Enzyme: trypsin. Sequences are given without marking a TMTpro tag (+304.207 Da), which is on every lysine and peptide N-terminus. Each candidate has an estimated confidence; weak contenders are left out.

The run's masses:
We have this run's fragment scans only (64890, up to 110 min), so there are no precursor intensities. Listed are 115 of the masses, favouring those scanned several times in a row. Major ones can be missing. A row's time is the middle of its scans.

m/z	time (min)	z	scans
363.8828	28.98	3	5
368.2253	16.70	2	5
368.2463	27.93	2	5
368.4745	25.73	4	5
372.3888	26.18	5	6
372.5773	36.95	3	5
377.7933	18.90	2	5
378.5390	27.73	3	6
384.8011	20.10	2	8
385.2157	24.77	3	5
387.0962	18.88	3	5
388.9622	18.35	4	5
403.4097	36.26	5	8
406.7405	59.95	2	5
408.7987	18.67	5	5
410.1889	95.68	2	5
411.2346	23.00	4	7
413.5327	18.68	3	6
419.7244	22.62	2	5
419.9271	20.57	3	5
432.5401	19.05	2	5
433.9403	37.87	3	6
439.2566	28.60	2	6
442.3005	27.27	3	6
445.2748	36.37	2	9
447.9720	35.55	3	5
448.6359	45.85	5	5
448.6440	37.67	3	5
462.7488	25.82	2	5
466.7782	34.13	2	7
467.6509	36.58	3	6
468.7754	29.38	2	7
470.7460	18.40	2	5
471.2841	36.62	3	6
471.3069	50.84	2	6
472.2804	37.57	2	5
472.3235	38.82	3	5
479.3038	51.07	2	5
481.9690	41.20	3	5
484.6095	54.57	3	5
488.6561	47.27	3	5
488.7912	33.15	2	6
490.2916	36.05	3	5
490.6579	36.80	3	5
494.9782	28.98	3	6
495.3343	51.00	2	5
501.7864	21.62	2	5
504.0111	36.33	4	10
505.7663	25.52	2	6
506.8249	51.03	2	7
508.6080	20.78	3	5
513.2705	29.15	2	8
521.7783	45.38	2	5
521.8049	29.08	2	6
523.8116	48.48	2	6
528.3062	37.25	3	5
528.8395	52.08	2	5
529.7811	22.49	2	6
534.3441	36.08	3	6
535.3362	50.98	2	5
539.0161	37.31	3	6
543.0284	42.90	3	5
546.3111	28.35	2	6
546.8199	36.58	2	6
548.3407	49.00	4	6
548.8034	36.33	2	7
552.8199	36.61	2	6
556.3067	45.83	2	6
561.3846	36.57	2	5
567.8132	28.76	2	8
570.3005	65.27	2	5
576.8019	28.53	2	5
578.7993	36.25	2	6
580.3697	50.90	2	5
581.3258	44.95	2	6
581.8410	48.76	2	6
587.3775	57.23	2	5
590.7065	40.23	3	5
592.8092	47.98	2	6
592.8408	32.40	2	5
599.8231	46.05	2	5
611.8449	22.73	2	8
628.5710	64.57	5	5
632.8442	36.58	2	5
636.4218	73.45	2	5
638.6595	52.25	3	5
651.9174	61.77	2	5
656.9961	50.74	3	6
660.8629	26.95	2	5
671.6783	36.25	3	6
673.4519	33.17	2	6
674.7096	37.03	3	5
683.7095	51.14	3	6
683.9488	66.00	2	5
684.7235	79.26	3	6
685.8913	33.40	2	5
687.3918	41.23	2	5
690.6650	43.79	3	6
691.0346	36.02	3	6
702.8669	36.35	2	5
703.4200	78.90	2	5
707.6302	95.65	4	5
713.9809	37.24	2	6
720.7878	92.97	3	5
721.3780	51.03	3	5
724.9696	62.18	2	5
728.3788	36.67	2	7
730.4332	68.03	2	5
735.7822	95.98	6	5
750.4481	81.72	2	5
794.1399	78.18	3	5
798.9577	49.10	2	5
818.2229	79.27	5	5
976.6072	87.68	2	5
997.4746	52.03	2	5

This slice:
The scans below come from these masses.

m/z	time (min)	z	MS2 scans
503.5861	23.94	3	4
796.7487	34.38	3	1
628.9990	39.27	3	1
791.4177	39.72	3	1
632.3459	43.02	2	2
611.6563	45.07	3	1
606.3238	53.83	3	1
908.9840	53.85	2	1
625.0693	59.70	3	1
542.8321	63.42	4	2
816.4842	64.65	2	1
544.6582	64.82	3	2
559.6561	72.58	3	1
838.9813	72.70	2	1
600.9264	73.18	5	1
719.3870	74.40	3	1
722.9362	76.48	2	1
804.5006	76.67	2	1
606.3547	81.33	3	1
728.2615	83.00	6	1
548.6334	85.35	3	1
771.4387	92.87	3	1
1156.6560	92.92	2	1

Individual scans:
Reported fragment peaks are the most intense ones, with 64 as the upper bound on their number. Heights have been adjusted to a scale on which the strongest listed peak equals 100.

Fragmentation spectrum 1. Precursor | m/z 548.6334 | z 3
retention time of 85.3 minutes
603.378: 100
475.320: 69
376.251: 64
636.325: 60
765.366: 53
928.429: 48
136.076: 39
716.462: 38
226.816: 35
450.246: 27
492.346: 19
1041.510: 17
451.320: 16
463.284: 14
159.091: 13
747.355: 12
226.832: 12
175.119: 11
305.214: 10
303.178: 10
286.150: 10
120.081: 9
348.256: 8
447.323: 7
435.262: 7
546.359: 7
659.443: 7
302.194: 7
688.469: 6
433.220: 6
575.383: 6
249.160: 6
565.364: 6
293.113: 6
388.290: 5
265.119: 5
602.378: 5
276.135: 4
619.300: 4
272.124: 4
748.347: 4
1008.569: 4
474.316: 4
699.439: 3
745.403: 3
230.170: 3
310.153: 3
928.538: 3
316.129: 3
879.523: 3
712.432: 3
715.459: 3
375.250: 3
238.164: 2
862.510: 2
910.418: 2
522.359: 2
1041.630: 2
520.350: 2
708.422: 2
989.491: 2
Sequence: AVQLYEWFQR
Confidence: almost certain
Annotated peaks: 175.119 is y1, 303.178 is y2, 450.246 is y3, 636.325 is y4, 765.366 is y5, 928.429 is y6, 1041.510 is y7, 376.251 is b1, 475.320 is b2, 603.378 is b3, 716.462 is b4, 879.523 is b5, 1008.569 is b6, 286.150 is y2-NH3, 433.220 is y3-NH3, 619.300 is y4-NH3, 310.153 is y4-NH3^2+, 747.355 is y5-H2O, 748.347 is y5-NH3, 910.418 is y6-H2O, 699.439 is b4-NH3, 348.256 is a1, 447.323 is a2, 575.383 is a3, 688.469 is a4, 265.119 is internal YE-CO, 276.135 is internal FQ, 293.113 is internal YE, 316.129 is internal EW, 120.081 is Imm-F, 136.076 is Imm-Y, 159.091 is Imm-W, 305.214 is cleaved tag

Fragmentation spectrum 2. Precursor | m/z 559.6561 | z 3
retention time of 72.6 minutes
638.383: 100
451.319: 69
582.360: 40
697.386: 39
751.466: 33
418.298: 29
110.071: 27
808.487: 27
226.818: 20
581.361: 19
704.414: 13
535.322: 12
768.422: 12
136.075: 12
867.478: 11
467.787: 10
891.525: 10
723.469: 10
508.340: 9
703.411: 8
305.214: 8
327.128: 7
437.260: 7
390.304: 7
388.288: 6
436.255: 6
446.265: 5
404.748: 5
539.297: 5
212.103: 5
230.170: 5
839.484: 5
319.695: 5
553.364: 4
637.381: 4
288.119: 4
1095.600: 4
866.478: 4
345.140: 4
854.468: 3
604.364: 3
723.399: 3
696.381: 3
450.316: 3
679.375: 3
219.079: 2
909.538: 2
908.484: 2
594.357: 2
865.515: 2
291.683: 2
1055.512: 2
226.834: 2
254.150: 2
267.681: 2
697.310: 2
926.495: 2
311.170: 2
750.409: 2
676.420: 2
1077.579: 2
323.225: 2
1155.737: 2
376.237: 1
Sequence: LYGLGTADMK
Confidence: almost certain
Annotated peaks: 451.319 is y1, 582.360 is y2, 291.683 is y2^2+, 697.386 is y3, 768.422 is y4, 926.495 is y6, 418.298 is b1, 581.361 is b2, 638.383 is b3, 751.466 is b4, 808.487 is b5, 909.538 is b6, 1095.600 is b8, 679.375 is y3-H2O, 750.409 is y4-H2O, 908.484 is y6-H2O, 891.525 is b6-H2O, 1077.579 is b8-H2O, 390.304 is a1, 553.364 is a2, 723.469 is a4, 288.119 is internal TAD, 345.140 is internal GTAD, 136.075 is Imm-Y, 305.214 is cleaved tag

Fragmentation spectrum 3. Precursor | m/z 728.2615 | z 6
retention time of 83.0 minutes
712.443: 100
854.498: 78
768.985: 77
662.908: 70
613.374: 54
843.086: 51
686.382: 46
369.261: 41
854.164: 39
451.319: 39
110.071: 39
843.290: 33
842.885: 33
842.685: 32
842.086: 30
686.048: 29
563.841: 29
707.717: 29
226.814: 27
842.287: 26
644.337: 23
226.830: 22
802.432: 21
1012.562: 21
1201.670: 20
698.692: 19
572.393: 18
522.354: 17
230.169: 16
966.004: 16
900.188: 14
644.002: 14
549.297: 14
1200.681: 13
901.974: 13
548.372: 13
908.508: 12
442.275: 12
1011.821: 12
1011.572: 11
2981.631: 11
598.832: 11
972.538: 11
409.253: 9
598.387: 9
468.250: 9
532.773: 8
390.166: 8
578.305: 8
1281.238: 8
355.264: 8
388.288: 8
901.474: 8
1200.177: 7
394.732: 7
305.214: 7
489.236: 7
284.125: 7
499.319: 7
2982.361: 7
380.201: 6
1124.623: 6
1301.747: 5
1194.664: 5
Sequence: KPYEVVVLMHPDASLEEQKDLFKK
Confidence: highly likely
Annotated peaks: 451.319 is y1, 572.393 is y4^2+, 854.164 is y14^3+, 369.261 is b1^2+, 499.319 is b3^2+, 563.841 is b4^2+, 613.374 is b5^2+, 662.908 is b6^2+, 712.443 is b7^2+, 768.985 is b8^2+, 1200.177 is b16-H2O^2+, 284.125 is internal PDA, 390.166 is internal PYE, 489.236 is internal PYEV, 110.071 is Imm-H, 305.214 is cleaved tag, 854.498 is y14^3+ isotope, 1200.681 is b16-H2O^2+ isotope

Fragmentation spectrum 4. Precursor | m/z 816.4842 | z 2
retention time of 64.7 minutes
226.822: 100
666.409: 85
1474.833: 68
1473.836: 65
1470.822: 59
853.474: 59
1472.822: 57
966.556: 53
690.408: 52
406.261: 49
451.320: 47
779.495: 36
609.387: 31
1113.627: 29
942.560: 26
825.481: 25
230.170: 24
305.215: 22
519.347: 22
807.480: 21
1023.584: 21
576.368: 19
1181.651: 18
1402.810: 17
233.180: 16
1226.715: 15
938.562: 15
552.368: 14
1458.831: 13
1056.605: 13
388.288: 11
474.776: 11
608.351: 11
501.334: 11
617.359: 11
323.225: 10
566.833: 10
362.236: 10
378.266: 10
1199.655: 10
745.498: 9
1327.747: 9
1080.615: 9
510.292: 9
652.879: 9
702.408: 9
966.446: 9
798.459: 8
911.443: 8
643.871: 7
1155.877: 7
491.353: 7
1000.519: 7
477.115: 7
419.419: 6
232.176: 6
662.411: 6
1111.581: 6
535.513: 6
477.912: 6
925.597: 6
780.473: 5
Sequence: TLGNYLGGTK
Confidence: almost certain
Annotated peaks: 451.320 is y1, 552.368 is y2, 609.387 is y3, 666.409 is y4, 779.495 is y5, 942.560 is y6, 1056.605 is y7, 1113.627 is y8, 1226.715 is y9, 406.261 is b1, 519.347 is b2, 576.368 is b3, 690.408 is b4, 853.474 is b5, 966.556 is b6, 1023.584 is b7, 1080.615 is b8, 1181.651 is b9, 501.334 is b2-H2O, 378.266 is a1, 491.353 is a2, 825.481 is a5, 938.562 is a6, 807.480 is precursor-H2O^2+, 305.215 is cleaved tag

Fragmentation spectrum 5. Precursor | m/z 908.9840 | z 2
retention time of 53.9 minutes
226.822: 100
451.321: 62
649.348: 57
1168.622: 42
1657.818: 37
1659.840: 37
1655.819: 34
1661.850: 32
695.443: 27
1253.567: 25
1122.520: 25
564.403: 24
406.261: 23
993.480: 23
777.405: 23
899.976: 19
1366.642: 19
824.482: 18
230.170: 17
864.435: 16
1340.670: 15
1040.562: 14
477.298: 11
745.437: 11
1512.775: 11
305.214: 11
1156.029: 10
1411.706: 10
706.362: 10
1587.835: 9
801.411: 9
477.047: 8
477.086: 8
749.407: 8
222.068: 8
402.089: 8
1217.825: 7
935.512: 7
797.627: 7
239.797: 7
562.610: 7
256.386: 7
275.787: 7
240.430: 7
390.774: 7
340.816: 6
Sequence: TAGDGASEEMLK
Confidence: almost certain
Annotated peaks: 451.321 is y1, 564.403 is y2, 695.443 is y3, 824.482 is y4, 1040.562 is y6, 1168.622 is y8, 1340.670 is y10, 1411.706 is y11, 406.261 is b1, 477.298 is b2, 649.348 is b4, 706.362 is b5, 777.405 is b6, 864.435 is b7, 993.480 is b8, 1122.520 is b9, 1253.567 is b10, 1366.642 is b11, 935.512 is y5-H2O, 749.407 is a6, 899.976 is precursor-H2O^2+, 305.214 is cleaved tag

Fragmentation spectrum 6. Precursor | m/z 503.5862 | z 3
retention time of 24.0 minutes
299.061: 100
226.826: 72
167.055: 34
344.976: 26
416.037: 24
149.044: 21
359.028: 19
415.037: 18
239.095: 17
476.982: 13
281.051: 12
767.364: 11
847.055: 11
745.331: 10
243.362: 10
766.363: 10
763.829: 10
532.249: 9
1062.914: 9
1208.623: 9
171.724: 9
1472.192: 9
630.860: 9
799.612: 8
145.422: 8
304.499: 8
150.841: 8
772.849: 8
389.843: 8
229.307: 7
Sequence: not identified

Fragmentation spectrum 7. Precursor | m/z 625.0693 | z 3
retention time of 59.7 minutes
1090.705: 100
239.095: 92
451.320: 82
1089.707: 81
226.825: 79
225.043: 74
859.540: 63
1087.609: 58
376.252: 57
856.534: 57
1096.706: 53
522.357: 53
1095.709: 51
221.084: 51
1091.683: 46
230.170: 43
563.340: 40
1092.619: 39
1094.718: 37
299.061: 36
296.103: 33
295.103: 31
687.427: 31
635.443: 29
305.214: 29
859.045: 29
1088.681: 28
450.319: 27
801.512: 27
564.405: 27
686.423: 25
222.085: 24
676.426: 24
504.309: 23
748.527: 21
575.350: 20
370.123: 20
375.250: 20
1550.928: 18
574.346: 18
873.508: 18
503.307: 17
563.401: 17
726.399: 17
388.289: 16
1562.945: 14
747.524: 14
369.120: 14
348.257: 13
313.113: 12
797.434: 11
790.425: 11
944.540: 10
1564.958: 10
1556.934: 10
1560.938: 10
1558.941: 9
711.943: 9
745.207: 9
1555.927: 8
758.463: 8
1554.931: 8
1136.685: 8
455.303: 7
Sequence: KTAESILAK
Confidence: highly likely
Annotated peaks: 451.320 is y1, 522.357 is y2, 635.443 is y3, 748.527 is y4, 1136.685 is y8, 455.303 is b3^2+, 563.340 is b5^2+, 676.426 is b7^2+, 711.943 is b8^2+, 305.214 is cleaved tag

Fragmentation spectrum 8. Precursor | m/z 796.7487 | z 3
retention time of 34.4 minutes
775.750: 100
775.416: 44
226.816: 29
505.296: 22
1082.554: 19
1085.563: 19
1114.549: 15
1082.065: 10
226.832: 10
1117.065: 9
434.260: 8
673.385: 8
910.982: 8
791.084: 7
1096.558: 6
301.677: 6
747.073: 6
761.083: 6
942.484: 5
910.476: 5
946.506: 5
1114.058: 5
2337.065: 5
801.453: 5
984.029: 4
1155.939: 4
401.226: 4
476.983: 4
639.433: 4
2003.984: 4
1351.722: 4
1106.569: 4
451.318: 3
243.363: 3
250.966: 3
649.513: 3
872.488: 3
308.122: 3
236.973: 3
Sequence: EAPAQATSTGGEKEM[Oxidation]TR
Confidence: highly likely
Annotated peaks: 942.484 is y15^2+, 434.260 is b1, 505.296 is b2, 673.385 is b4, 801.453 is b5, 872.488 is b6, 1096.558 is y6-NH3, 1351.722 is y10-CH4SO, 775.416 is precursor-CH4SO^3+, 791.084 is precursor-NH3^3+, 775.750 is precursor-CH4SO^3+ isotope

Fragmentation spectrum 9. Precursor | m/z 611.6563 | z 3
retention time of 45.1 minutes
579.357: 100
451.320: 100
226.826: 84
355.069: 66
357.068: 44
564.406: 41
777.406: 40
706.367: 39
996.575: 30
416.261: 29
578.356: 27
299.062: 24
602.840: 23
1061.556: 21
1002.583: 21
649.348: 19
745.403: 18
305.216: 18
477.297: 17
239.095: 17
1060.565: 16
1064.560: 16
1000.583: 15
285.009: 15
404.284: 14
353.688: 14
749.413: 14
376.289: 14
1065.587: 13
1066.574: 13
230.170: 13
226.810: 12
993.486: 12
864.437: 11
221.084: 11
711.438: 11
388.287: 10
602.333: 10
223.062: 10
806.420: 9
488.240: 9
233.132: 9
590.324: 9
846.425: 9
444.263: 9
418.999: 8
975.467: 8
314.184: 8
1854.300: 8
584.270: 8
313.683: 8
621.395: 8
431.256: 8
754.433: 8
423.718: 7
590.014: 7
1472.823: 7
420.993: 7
Compared with scan 5, the neutral mass is about 15.99 Da heavier. Shared peaks include scan 5's b2, b4, b5, b6, b7, b8, y1 and y2. Moved by the same mass: that scan's y3 to 711.438.
Sequence: TAGDGASEEM[Oxidation]LK
Confidence: almost certain
Annotated peaks: 451.320 is y1, 564.406 is y2, 711.438 is y3, 477.297 is b2, 649.348 is b4, 706.367 is b5, 777.406 is b6, 864.437 is b7, 993.486 is b8, 846.425 is b7-H2O, 975.467 is b8-H2O, 749.413 is a6, 590.324 is precursor-CH4SO^3+, 305.216 is cleaved tag

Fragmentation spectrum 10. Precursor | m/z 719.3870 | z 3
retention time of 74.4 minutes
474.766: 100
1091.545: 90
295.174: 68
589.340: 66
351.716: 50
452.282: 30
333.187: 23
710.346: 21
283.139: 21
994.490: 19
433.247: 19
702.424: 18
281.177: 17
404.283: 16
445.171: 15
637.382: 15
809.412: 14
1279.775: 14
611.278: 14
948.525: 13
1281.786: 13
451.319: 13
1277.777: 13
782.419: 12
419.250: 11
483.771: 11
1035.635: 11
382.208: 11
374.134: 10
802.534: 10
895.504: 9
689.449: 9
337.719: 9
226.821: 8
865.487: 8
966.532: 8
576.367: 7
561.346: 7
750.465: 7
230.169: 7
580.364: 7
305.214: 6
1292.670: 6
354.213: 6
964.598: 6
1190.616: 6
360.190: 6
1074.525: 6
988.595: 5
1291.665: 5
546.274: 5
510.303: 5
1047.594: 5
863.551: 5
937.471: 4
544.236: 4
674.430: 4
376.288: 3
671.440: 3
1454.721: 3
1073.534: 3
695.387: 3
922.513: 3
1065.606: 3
Sequence: FHLYTVPGQVVYDASR
Confidence: almost certain
Annotated peaks: 333.187 is y3, 611.278 is y5, 710.346 is y6, 809.412 is y7, 937.471 is y8, 994.490 is y9, 1091.545 is y10, 546.274 is y10^2+, 1190.616 is y11, 1291.665 is y12, 1454.721 is y13, 452.282 is b1, 589.340 is b2, 295.174 is b2^2+, 702.424 is b3, 351.716 is b3^2+, 865.487 is b4, 433.247 is b4^2+, 966.532 is b5, 483.771 is b5^2+, 1065.606 is b6, 1073.534 is y10-H2O, 1074.525 is y10-NH3, 948.525 is b5-H2O, 474.766 is b5-H2O^2+, 1047.594 is b6-H2O, 561.346 is a2, 674.430 is a3, 283.139 is internal PGQ, 382.208 is internal VPGQ, 305.214 is cleaved tag, 1292.670 is y12 isotope
Likely interfering peptide: VATLLGEK, 2+, precursor 719.96. Ions: 451.319 is y1, 576.367 is b3, 580.364 is y2, 637.382 is y3, 689.449 is b4, 750.465 is y4, 802.534 is b5, 863.551 is y5, 964.598 is y6, 988.595 is b7, 1035.635 is y7

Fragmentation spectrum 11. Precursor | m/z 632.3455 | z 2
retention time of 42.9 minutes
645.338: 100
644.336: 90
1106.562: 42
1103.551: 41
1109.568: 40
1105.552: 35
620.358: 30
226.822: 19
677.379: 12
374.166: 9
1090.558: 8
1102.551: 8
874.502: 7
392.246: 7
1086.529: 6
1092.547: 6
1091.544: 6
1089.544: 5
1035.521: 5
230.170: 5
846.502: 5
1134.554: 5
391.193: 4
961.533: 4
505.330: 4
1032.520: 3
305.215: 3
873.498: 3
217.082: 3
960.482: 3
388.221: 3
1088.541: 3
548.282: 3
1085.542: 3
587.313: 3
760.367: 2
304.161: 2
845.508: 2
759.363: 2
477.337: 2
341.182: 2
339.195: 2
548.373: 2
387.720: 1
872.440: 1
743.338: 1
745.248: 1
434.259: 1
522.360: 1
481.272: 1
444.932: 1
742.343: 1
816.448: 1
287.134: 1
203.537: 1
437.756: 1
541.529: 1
Sequence: SLDGPVSER
Confidence: almost certain
Annotated peaks: 304.161 is y2, 391.193 is y3, 587.313 is y5, 644.336 is y6, 759.363 is y7, 872.440 is y8, 392.246 is b1, 505.330 is b2, 620.358 is b3, 677.379 is b4, 873.498 is b6, 287.134 is y2-NH3, 374.166 is y3-NH3, 742.343 is y7-NH3, 477.337 is a2, 845.508 is a6, 341.182 is internal GPVS, 305.215 is cleaved tag

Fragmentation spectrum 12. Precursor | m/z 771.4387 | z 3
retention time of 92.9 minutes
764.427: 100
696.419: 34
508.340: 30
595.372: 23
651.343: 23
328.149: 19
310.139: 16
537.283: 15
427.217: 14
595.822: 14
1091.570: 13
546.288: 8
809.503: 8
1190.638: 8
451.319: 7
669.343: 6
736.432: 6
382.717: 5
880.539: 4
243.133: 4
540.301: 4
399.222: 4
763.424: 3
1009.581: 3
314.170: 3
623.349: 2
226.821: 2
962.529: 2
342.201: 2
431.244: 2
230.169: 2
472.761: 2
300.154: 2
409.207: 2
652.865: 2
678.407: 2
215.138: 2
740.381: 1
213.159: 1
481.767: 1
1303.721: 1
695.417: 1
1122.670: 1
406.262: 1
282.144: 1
Sequence: TNMIPTEVLEAITSGK
Confidence: almost certain
Annotated peaks: 451.319 is y1, 508.340 is y2, 595.372 is y3, 696.419 is y4, 809.503 is y5, 880.539 is y6, 1009.581 is y7, 1122.670 is y8, 406.262 is b1, 651.343 is b3, 764.427 is b4, 962.529 is b6, 1091.570 is b7, 1190.638 is b8, 1303.721 is b9, 678.407 is y4-H2O, 623.349 is a3, 736.432 is a4, 213.159 is internal VL, 215.138 is internal IT, 243.133 is internal LE, 310.139 is internal PTE-H2O, 314.170 is internal LEA, 328.149 is internal PTE, 342.201 is internal EVL, 427.217 is internal PTEV, 540.301 is internal PTEVL, 669.343 is internal PTEVLE

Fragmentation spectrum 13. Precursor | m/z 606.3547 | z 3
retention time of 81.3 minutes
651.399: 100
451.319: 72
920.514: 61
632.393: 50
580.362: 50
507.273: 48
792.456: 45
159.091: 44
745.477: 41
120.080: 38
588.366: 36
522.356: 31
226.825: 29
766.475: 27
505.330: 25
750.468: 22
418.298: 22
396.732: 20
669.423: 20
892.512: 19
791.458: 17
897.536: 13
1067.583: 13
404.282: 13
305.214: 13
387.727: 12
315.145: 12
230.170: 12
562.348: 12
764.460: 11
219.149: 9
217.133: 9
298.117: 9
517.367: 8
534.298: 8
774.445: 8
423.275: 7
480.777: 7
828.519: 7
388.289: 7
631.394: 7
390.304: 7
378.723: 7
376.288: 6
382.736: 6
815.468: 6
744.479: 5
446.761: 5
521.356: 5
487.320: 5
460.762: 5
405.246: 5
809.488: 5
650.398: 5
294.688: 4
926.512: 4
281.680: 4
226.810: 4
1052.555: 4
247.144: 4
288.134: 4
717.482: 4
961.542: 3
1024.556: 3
Sequence: ISTWQFVAEK
Confidence: almost certain
Annotated peaks: 451.319 is y1, 580.362 is y2, 651.399 is y3, 750.468 is y4, 897.536 is y5, 418.298 is b1, 505.330 is b2, 792.456 is b4, 920.514 is b5, 1067.583 is b6, 562.348 is y2-H2O, 281.680 is y2-H2O^2+, 487.320 is b2-H2O, 588.366 is b3-H2O, 774.445 is b4-H2O, 390.304 is a1, 764.460 is a4, 219.149 is internal FV-CO, 247.144 is internal FV, 288.134 is internal TW, 315.145 is internal WQ, 120.080 is Imm-F, 159.091 is Imm-W, 305.214 is cleaved tag

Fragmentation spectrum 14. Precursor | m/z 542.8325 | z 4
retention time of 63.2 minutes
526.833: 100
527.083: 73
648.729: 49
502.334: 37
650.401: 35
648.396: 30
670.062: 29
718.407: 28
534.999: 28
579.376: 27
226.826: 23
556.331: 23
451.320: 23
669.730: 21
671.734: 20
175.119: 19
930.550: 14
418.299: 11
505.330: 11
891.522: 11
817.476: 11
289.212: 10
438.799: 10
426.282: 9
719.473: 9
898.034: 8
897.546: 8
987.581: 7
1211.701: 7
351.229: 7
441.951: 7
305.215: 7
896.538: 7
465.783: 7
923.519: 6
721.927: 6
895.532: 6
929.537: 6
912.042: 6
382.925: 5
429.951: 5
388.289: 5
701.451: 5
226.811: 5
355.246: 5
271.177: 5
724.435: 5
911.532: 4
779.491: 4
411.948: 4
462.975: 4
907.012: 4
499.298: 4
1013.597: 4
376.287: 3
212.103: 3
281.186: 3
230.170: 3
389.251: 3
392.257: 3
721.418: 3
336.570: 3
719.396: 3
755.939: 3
Sequence: RKPTM[Oxidation]LVTDLTLR
Confidence: almost certain
Annotated peaks: 175.119 is y1, 389.251 is y3, 502.334 is y4, 718.407 is y6, 817.476 is y7, 465.783 is y8^2+, 556.331 is b9^3+, 271.177 is y2-NH3, 1013.597 is y9-CH4SO, 1211.701 is y11-CH4SO, 438.799 is b2-NH3^2+, 526.833 is precursor-CH4SO^4+, 305.215 is cleaved tag, 527.083 is precursor-CH4SO^4+ isotope

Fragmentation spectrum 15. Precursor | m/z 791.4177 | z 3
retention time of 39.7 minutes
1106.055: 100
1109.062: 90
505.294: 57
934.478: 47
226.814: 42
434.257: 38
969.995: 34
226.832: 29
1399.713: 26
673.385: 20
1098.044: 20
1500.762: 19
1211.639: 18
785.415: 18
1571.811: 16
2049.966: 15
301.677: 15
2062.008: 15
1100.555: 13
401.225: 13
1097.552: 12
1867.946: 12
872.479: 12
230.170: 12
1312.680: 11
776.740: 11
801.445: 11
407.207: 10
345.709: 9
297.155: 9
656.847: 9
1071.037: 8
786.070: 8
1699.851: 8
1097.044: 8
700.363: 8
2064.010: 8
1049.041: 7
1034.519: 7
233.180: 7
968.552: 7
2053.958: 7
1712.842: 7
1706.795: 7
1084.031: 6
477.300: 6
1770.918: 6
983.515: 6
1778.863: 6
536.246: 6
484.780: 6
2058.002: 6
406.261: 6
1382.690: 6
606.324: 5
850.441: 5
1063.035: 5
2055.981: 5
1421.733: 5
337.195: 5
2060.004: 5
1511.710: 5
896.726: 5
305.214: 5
Relative to scan 8, the neutral mass is about 15.99 Da lighter. Shared peaks include scan 8's b1, b2, b4, b5 and b6. Shifted by that mass, divided by the ion's charge: scan 8's y15^2+ to 934.478.
Sequence: EAPAQATSTGGEKEMTR
Confidence: almost certain
Annotated peaks: 407.207 is y3, 536.246 is y4, 968.552 is y5, 484.780 is y5^2+, 1211.639 is y8, 606.324 is y8^2+, 1312.680 is y9, 656.847 is y9^2+, 1399.713 is y10, 700.363 is y10^2+, 1500.762 is y11, 1571.811 is y12, 1699.851 is y13, 850.441 is y13^2+, 1867.946 is y15, 934.478 is y15^2+, 969.995 is y16^2+, 434.257 is b1, 505.294 is b2, 673.385 is b4, 801.445 is b5, 872.479 is b6, 983.515 is b14^2+, 1049.041 is b15^2+, 1382.690 is y10-NH3, 406.261 is a1, 477.300 is a2, 785.415 is precursor-H2O^3+, 297.155 is internal PAQ, 305.214 is cleaved tag

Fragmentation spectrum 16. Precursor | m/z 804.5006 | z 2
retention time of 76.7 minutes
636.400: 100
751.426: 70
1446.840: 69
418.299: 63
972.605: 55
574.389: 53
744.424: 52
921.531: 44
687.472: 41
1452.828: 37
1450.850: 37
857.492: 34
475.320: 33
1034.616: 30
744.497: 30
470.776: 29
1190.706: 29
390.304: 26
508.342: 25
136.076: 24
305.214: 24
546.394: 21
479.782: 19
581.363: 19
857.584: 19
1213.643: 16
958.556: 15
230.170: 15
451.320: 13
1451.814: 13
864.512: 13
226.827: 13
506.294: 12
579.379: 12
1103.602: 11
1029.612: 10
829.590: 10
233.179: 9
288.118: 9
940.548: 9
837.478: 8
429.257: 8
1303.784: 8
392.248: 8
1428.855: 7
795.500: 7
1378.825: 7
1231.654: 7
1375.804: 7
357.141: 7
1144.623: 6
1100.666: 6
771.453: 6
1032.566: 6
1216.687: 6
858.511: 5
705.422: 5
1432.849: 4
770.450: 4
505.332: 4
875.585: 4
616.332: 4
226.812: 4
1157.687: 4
Sequence: IGVLGLN[Deamidated]GAGK
Confidence: almost certain
Annotated peaks: 451.320 is y1, 508.342 is y2, 579.379 is y3, 636.400 is y4, 751.426 is y5, 864.512 is y6, 921.531 is y7, 1034.616 is y8, 1190.706 is y10, 418.299 is b1, 475.320 is b2, 574.389 is b3, 687.472 is b4, 744.497 is b5, 857.584 is b6, 972.605 is b7, 1100.666 is b9, 1157.687 is b10, 390.304 is a1, 546.394 is a3, 795.500 is precursor-H2O^2+, 305.214 is cleaved tag

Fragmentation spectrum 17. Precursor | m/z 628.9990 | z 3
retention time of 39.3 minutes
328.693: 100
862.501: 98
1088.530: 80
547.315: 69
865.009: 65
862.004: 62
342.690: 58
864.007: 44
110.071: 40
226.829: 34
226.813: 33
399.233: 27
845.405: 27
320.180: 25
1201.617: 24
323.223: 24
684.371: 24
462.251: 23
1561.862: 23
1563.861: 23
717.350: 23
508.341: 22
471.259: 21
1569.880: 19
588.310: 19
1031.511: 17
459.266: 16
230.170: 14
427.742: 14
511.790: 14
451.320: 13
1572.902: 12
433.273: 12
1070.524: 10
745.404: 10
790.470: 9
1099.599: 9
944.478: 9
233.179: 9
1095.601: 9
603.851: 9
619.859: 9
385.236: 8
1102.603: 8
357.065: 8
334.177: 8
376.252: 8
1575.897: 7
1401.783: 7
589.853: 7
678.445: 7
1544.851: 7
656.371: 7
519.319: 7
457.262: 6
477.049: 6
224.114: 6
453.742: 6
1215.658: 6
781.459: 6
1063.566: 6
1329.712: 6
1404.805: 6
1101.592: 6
Sequence: QNHLGSVQEEGNLR
Confidence: almost certain
Annotated peaks: 459.266 is y4, 588.310 is y5, 717.350 is y6, 845.405 is y7, 944.478 is y8, 1031.511 is y9, 1088.530 is y10, 1201.617 is y11, 433.273 is b1, 547.315 is b2, 684.371 is b3, 342.690 is b3^2+, 399.233 is b4^2+, 427.742 is b5^2+, 471.259 is b6^2+, 1070.524 is y10-H2O, 334.177 is b3-NH3^2+, 462.251 is b6-H2O^2+, 511.790 is b7-H2O^2+, 519.319 is a2, 656.371 is a3, 110.071 is Imm-H

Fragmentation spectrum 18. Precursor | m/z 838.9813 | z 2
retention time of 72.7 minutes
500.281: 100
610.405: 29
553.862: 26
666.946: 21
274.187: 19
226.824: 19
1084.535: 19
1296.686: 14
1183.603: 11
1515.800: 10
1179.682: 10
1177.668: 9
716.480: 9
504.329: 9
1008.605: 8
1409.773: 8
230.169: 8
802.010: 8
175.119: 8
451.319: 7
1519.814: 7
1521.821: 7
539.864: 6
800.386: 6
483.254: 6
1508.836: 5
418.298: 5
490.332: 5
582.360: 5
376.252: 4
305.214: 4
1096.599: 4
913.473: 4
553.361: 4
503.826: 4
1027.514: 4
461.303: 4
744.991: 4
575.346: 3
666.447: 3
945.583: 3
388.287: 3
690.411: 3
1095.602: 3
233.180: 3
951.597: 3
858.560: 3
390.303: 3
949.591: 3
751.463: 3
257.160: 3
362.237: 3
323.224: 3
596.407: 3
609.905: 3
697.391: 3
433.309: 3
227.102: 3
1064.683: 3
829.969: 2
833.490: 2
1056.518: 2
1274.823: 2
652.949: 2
The same neutral mass as scan 2, at another charge and at about the same time. Recurring here: that scan's b1, b4, b8, y1, y2 and y3.
Sequence: LYGLGTADMK
Confidence: highly likely
Annotated peaks: 451.319 is y1, 582.360 is y2, 697.391 is y3, 1096.599 is y8, 418.298 is b1, 751.463 is b4, 1095.602 is b8, 433.309 is y1-H2O, 390.303 is a1, 553.361 is a2, 829.969 is precursor-H2O^2+, 305.214 is cleaved tag
Likely interfering peptide: GVNKVILVGNLGQDPEVR, 3+, precursor 839.17. Ions: 175.119 is y1, 274.187 is y2, 461.303 is b2, 500.281 is y4, 575.346 is b3, 800.386 is y7, 913.473 is y8, 1027.514 is y9, 1084.535 is y10, 1183.603 is y11, 1296.686 is y12, 1409.773 is y13, 1508.836 is y14

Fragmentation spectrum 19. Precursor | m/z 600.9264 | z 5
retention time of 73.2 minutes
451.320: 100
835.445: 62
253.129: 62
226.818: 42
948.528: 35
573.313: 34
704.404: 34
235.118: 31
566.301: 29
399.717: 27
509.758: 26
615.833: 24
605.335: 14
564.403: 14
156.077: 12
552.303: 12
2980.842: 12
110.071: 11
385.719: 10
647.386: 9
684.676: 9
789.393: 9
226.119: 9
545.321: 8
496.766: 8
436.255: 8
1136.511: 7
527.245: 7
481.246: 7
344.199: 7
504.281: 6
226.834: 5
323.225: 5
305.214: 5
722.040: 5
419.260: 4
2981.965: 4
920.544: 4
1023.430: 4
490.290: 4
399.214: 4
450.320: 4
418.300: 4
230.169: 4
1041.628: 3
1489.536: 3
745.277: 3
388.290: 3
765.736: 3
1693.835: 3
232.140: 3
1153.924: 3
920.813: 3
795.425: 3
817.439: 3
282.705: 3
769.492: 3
Sequence: MHPQYGLVIMNNHPNISDAIK
Confidence: almost certain
Annotated peaks: 451.320 is y1, 564.403 is y2, 282.705 is y2^2+, 436.255 is b1, 573.313 is b2, 399.717 is b4^2+, 481.246 is b5^2+, 509.758 is b6^2+, 566.301 is b7^2+, 615.833 is b8^2+, 722.040 is b16^3+, 789.393 is b18^3+, 545.321 is a2, 344.199 is internal VIM, 527.245 is internal PNISD, 110.071 is Imm-H, 305.214 is cleaved tag

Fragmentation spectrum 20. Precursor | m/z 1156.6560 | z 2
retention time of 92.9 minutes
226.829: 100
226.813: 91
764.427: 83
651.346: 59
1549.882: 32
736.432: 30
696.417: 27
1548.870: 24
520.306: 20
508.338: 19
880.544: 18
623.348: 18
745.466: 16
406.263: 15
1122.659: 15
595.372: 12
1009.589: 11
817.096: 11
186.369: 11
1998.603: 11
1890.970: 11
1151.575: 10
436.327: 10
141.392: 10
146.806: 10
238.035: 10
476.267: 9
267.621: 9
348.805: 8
The same neutral mass as scan 12, at another charge and at about the same time. The peaks in common include that scan's b3, b4, y2, y3, y4, y6, y7 and y8.
Sequence: TNMIPTEVLEAITSGK
Confidence: almost certain
Annotated peaks: 508.338 is y2, 595.372 is y3, 696.417 is y4, 880.544 is y6, 1009.589 is y7, 1122.659 is y8, 1548.870 is y12, 406.263 is b1, 520.306 is b2, 651.346 is b3, 764.427 is b4, 623.348 is a3, 736.432 is a4, 1549.882 is y12 isotope

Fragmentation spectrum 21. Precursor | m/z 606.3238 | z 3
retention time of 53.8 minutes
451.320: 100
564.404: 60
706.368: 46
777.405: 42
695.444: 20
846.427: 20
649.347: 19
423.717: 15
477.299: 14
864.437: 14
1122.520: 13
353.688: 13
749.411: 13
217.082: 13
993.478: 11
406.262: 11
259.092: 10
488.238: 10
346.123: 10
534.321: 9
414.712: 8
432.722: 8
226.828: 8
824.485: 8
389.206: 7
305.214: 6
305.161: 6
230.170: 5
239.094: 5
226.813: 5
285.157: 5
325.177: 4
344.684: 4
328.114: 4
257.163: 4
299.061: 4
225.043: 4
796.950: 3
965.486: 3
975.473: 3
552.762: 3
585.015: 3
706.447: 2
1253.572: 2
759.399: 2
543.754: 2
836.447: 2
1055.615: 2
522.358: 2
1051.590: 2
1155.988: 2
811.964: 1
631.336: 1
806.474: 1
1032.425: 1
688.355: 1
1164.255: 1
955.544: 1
The same neutral mass as scan 5, in a different charge state and at about the same time. The peaks in common include that scan's b7, b8, b9, b10, y1, y2, y3 and y4.
Sequence: TAGDGASEEMLK
Confidence: almost certain
Annotated peaks: 451.320 is y1, 564.404 is y2, 695.444 is y3, 824.485 is y4, 406.262 is b1, 477.299 is b2, 534.321 is b3, 649.347 is b4, 706.368 is b5, 777.405 is b6, 864.437 is b7, 993.478 is b8, 1122.520 is b9, 1253.572 is b10, 806.474 is y4-H2O, 631.336 is b4-H2O, 688.355 is b5-H2O, 759.399 is b6-H2O, 846.427 is b7-H2O, 975.473 is b8-H2O, 749.411 is a6, 836.447 is a7, 965.486 is a8, 217.082 is internal SE, 259.092 is internal EE, 328.114 is internal SEE-H2O, 346.123 is internal SEE, 305.214 is cleaved tag

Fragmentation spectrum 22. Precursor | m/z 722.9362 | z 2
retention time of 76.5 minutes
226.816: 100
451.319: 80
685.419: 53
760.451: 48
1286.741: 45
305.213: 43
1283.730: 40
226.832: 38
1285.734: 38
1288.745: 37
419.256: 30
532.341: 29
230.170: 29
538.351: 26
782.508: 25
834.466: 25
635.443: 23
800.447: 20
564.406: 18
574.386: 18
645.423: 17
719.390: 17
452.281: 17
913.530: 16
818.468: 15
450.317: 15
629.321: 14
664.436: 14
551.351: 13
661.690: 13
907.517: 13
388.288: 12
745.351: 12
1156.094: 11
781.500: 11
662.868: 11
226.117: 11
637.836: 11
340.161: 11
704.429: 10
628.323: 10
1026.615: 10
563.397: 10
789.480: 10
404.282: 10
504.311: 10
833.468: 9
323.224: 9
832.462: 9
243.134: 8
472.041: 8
Sequence: NLLDFSK
Confidence: about even
Close rivals: NILDFSK (about even)
These differ only by I and L, which have the same mass.
Annotated peaks (top candidate): 451.319 is y1, 538.351 is y2, 685.419 is y3, 800.447 is y4, 913.530 is y5, 1026.615 is y6, 419.256 is b1, 532.341 is b2, 645.423 is b3, 760.451 is b4, 907.517 is b5, 305.213 is cleaved tag

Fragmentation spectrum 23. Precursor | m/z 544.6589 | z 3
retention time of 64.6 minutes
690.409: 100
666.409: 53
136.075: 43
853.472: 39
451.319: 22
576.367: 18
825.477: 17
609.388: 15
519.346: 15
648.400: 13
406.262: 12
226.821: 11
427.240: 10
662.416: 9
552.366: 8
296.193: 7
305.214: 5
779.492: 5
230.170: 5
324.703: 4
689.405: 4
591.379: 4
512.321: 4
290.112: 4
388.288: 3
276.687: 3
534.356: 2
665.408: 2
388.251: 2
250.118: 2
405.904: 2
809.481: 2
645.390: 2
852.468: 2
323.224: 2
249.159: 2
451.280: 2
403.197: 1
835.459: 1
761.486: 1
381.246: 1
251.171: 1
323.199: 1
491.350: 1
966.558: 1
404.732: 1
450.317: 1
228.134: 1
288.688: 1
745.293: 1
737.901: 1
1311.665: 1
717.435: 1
The same neutral mass as scan 4, in a different charge state and at about the same time. Shared peaks include that scan's b4, b5, b6, y1, y2, y3, y4 and y5.
Sequence: TLGNYLGGTK
Confidence: almost certain
Annotated peaks: 451.319 is y1, 552.366 is y2, 276.687 is y2^2+, 609.388 is y3, 666.409 is y4, 779.492 is y5, 406.262 is b1, 519.346 is b2, 576.367 is b3, 690.409 is b4, 853.472 is b5, 966.558 is b6, 534.356 is y2-H2O, 591.379 is y3-H2O, 296.193 is y3-H2O^2+, 648.400 is y4-H2O, 324.703 is y4-H2O^2+, 761.486 is y5-H2O, 381.246 is y5-H2O^2+, 835.459 is b5-H2O, 491.350 is a2, 662.416 is a4, 825.477 is a5, 228.134 is internal LGG, 136.075 is Imm-Y, 305.214 is cleaved tag

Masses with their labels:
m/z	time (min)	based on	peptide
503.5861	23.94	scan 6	unlabelled
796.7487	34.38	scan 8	EAPAQATSTGGEKEM[Oxidation]TR
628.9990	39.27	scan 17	QNHLGSVQEEGNLR
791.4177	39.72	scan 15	EAPAQATSTGGEKEMTR
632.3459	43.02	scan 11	SLDGPVSER
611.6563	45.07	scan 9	TAGDGASEEM[Oxidation]LK
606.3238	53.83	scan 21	TAGDGASEEMLK
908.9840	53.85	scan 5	TAGDGASEEMLK
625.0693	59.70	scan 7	KTAESILAK
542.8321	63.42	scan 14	RKPTM[Oxidation]LVTDLTLR
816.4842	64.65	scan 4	TLGNYLGGTK
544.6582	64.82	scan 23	TLGNYLGGTK
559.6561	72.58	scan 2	LYGLGTADMK
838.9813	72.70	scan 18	LYGLGTADMK
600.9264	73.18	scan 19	MHPQYGLVIMNNHPNISDAIK
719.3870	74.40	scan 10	FHLYTVPGQVVYDASR
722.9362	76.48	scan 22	NLLDFSK (I or L uncertain)
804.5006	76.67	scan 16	IGVLGLN[Deamidated]GAGK
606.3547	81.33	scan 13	ISTWQFVAEK
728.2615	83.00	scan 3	KPYEVVVLMHPDASLEEQKDLFKK
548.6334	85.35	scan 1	AVQLYEWFQR
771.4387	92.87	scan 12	TNMIPTEVLEAITSGK
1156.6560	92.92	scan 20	TNMIPTEVLEAITSGK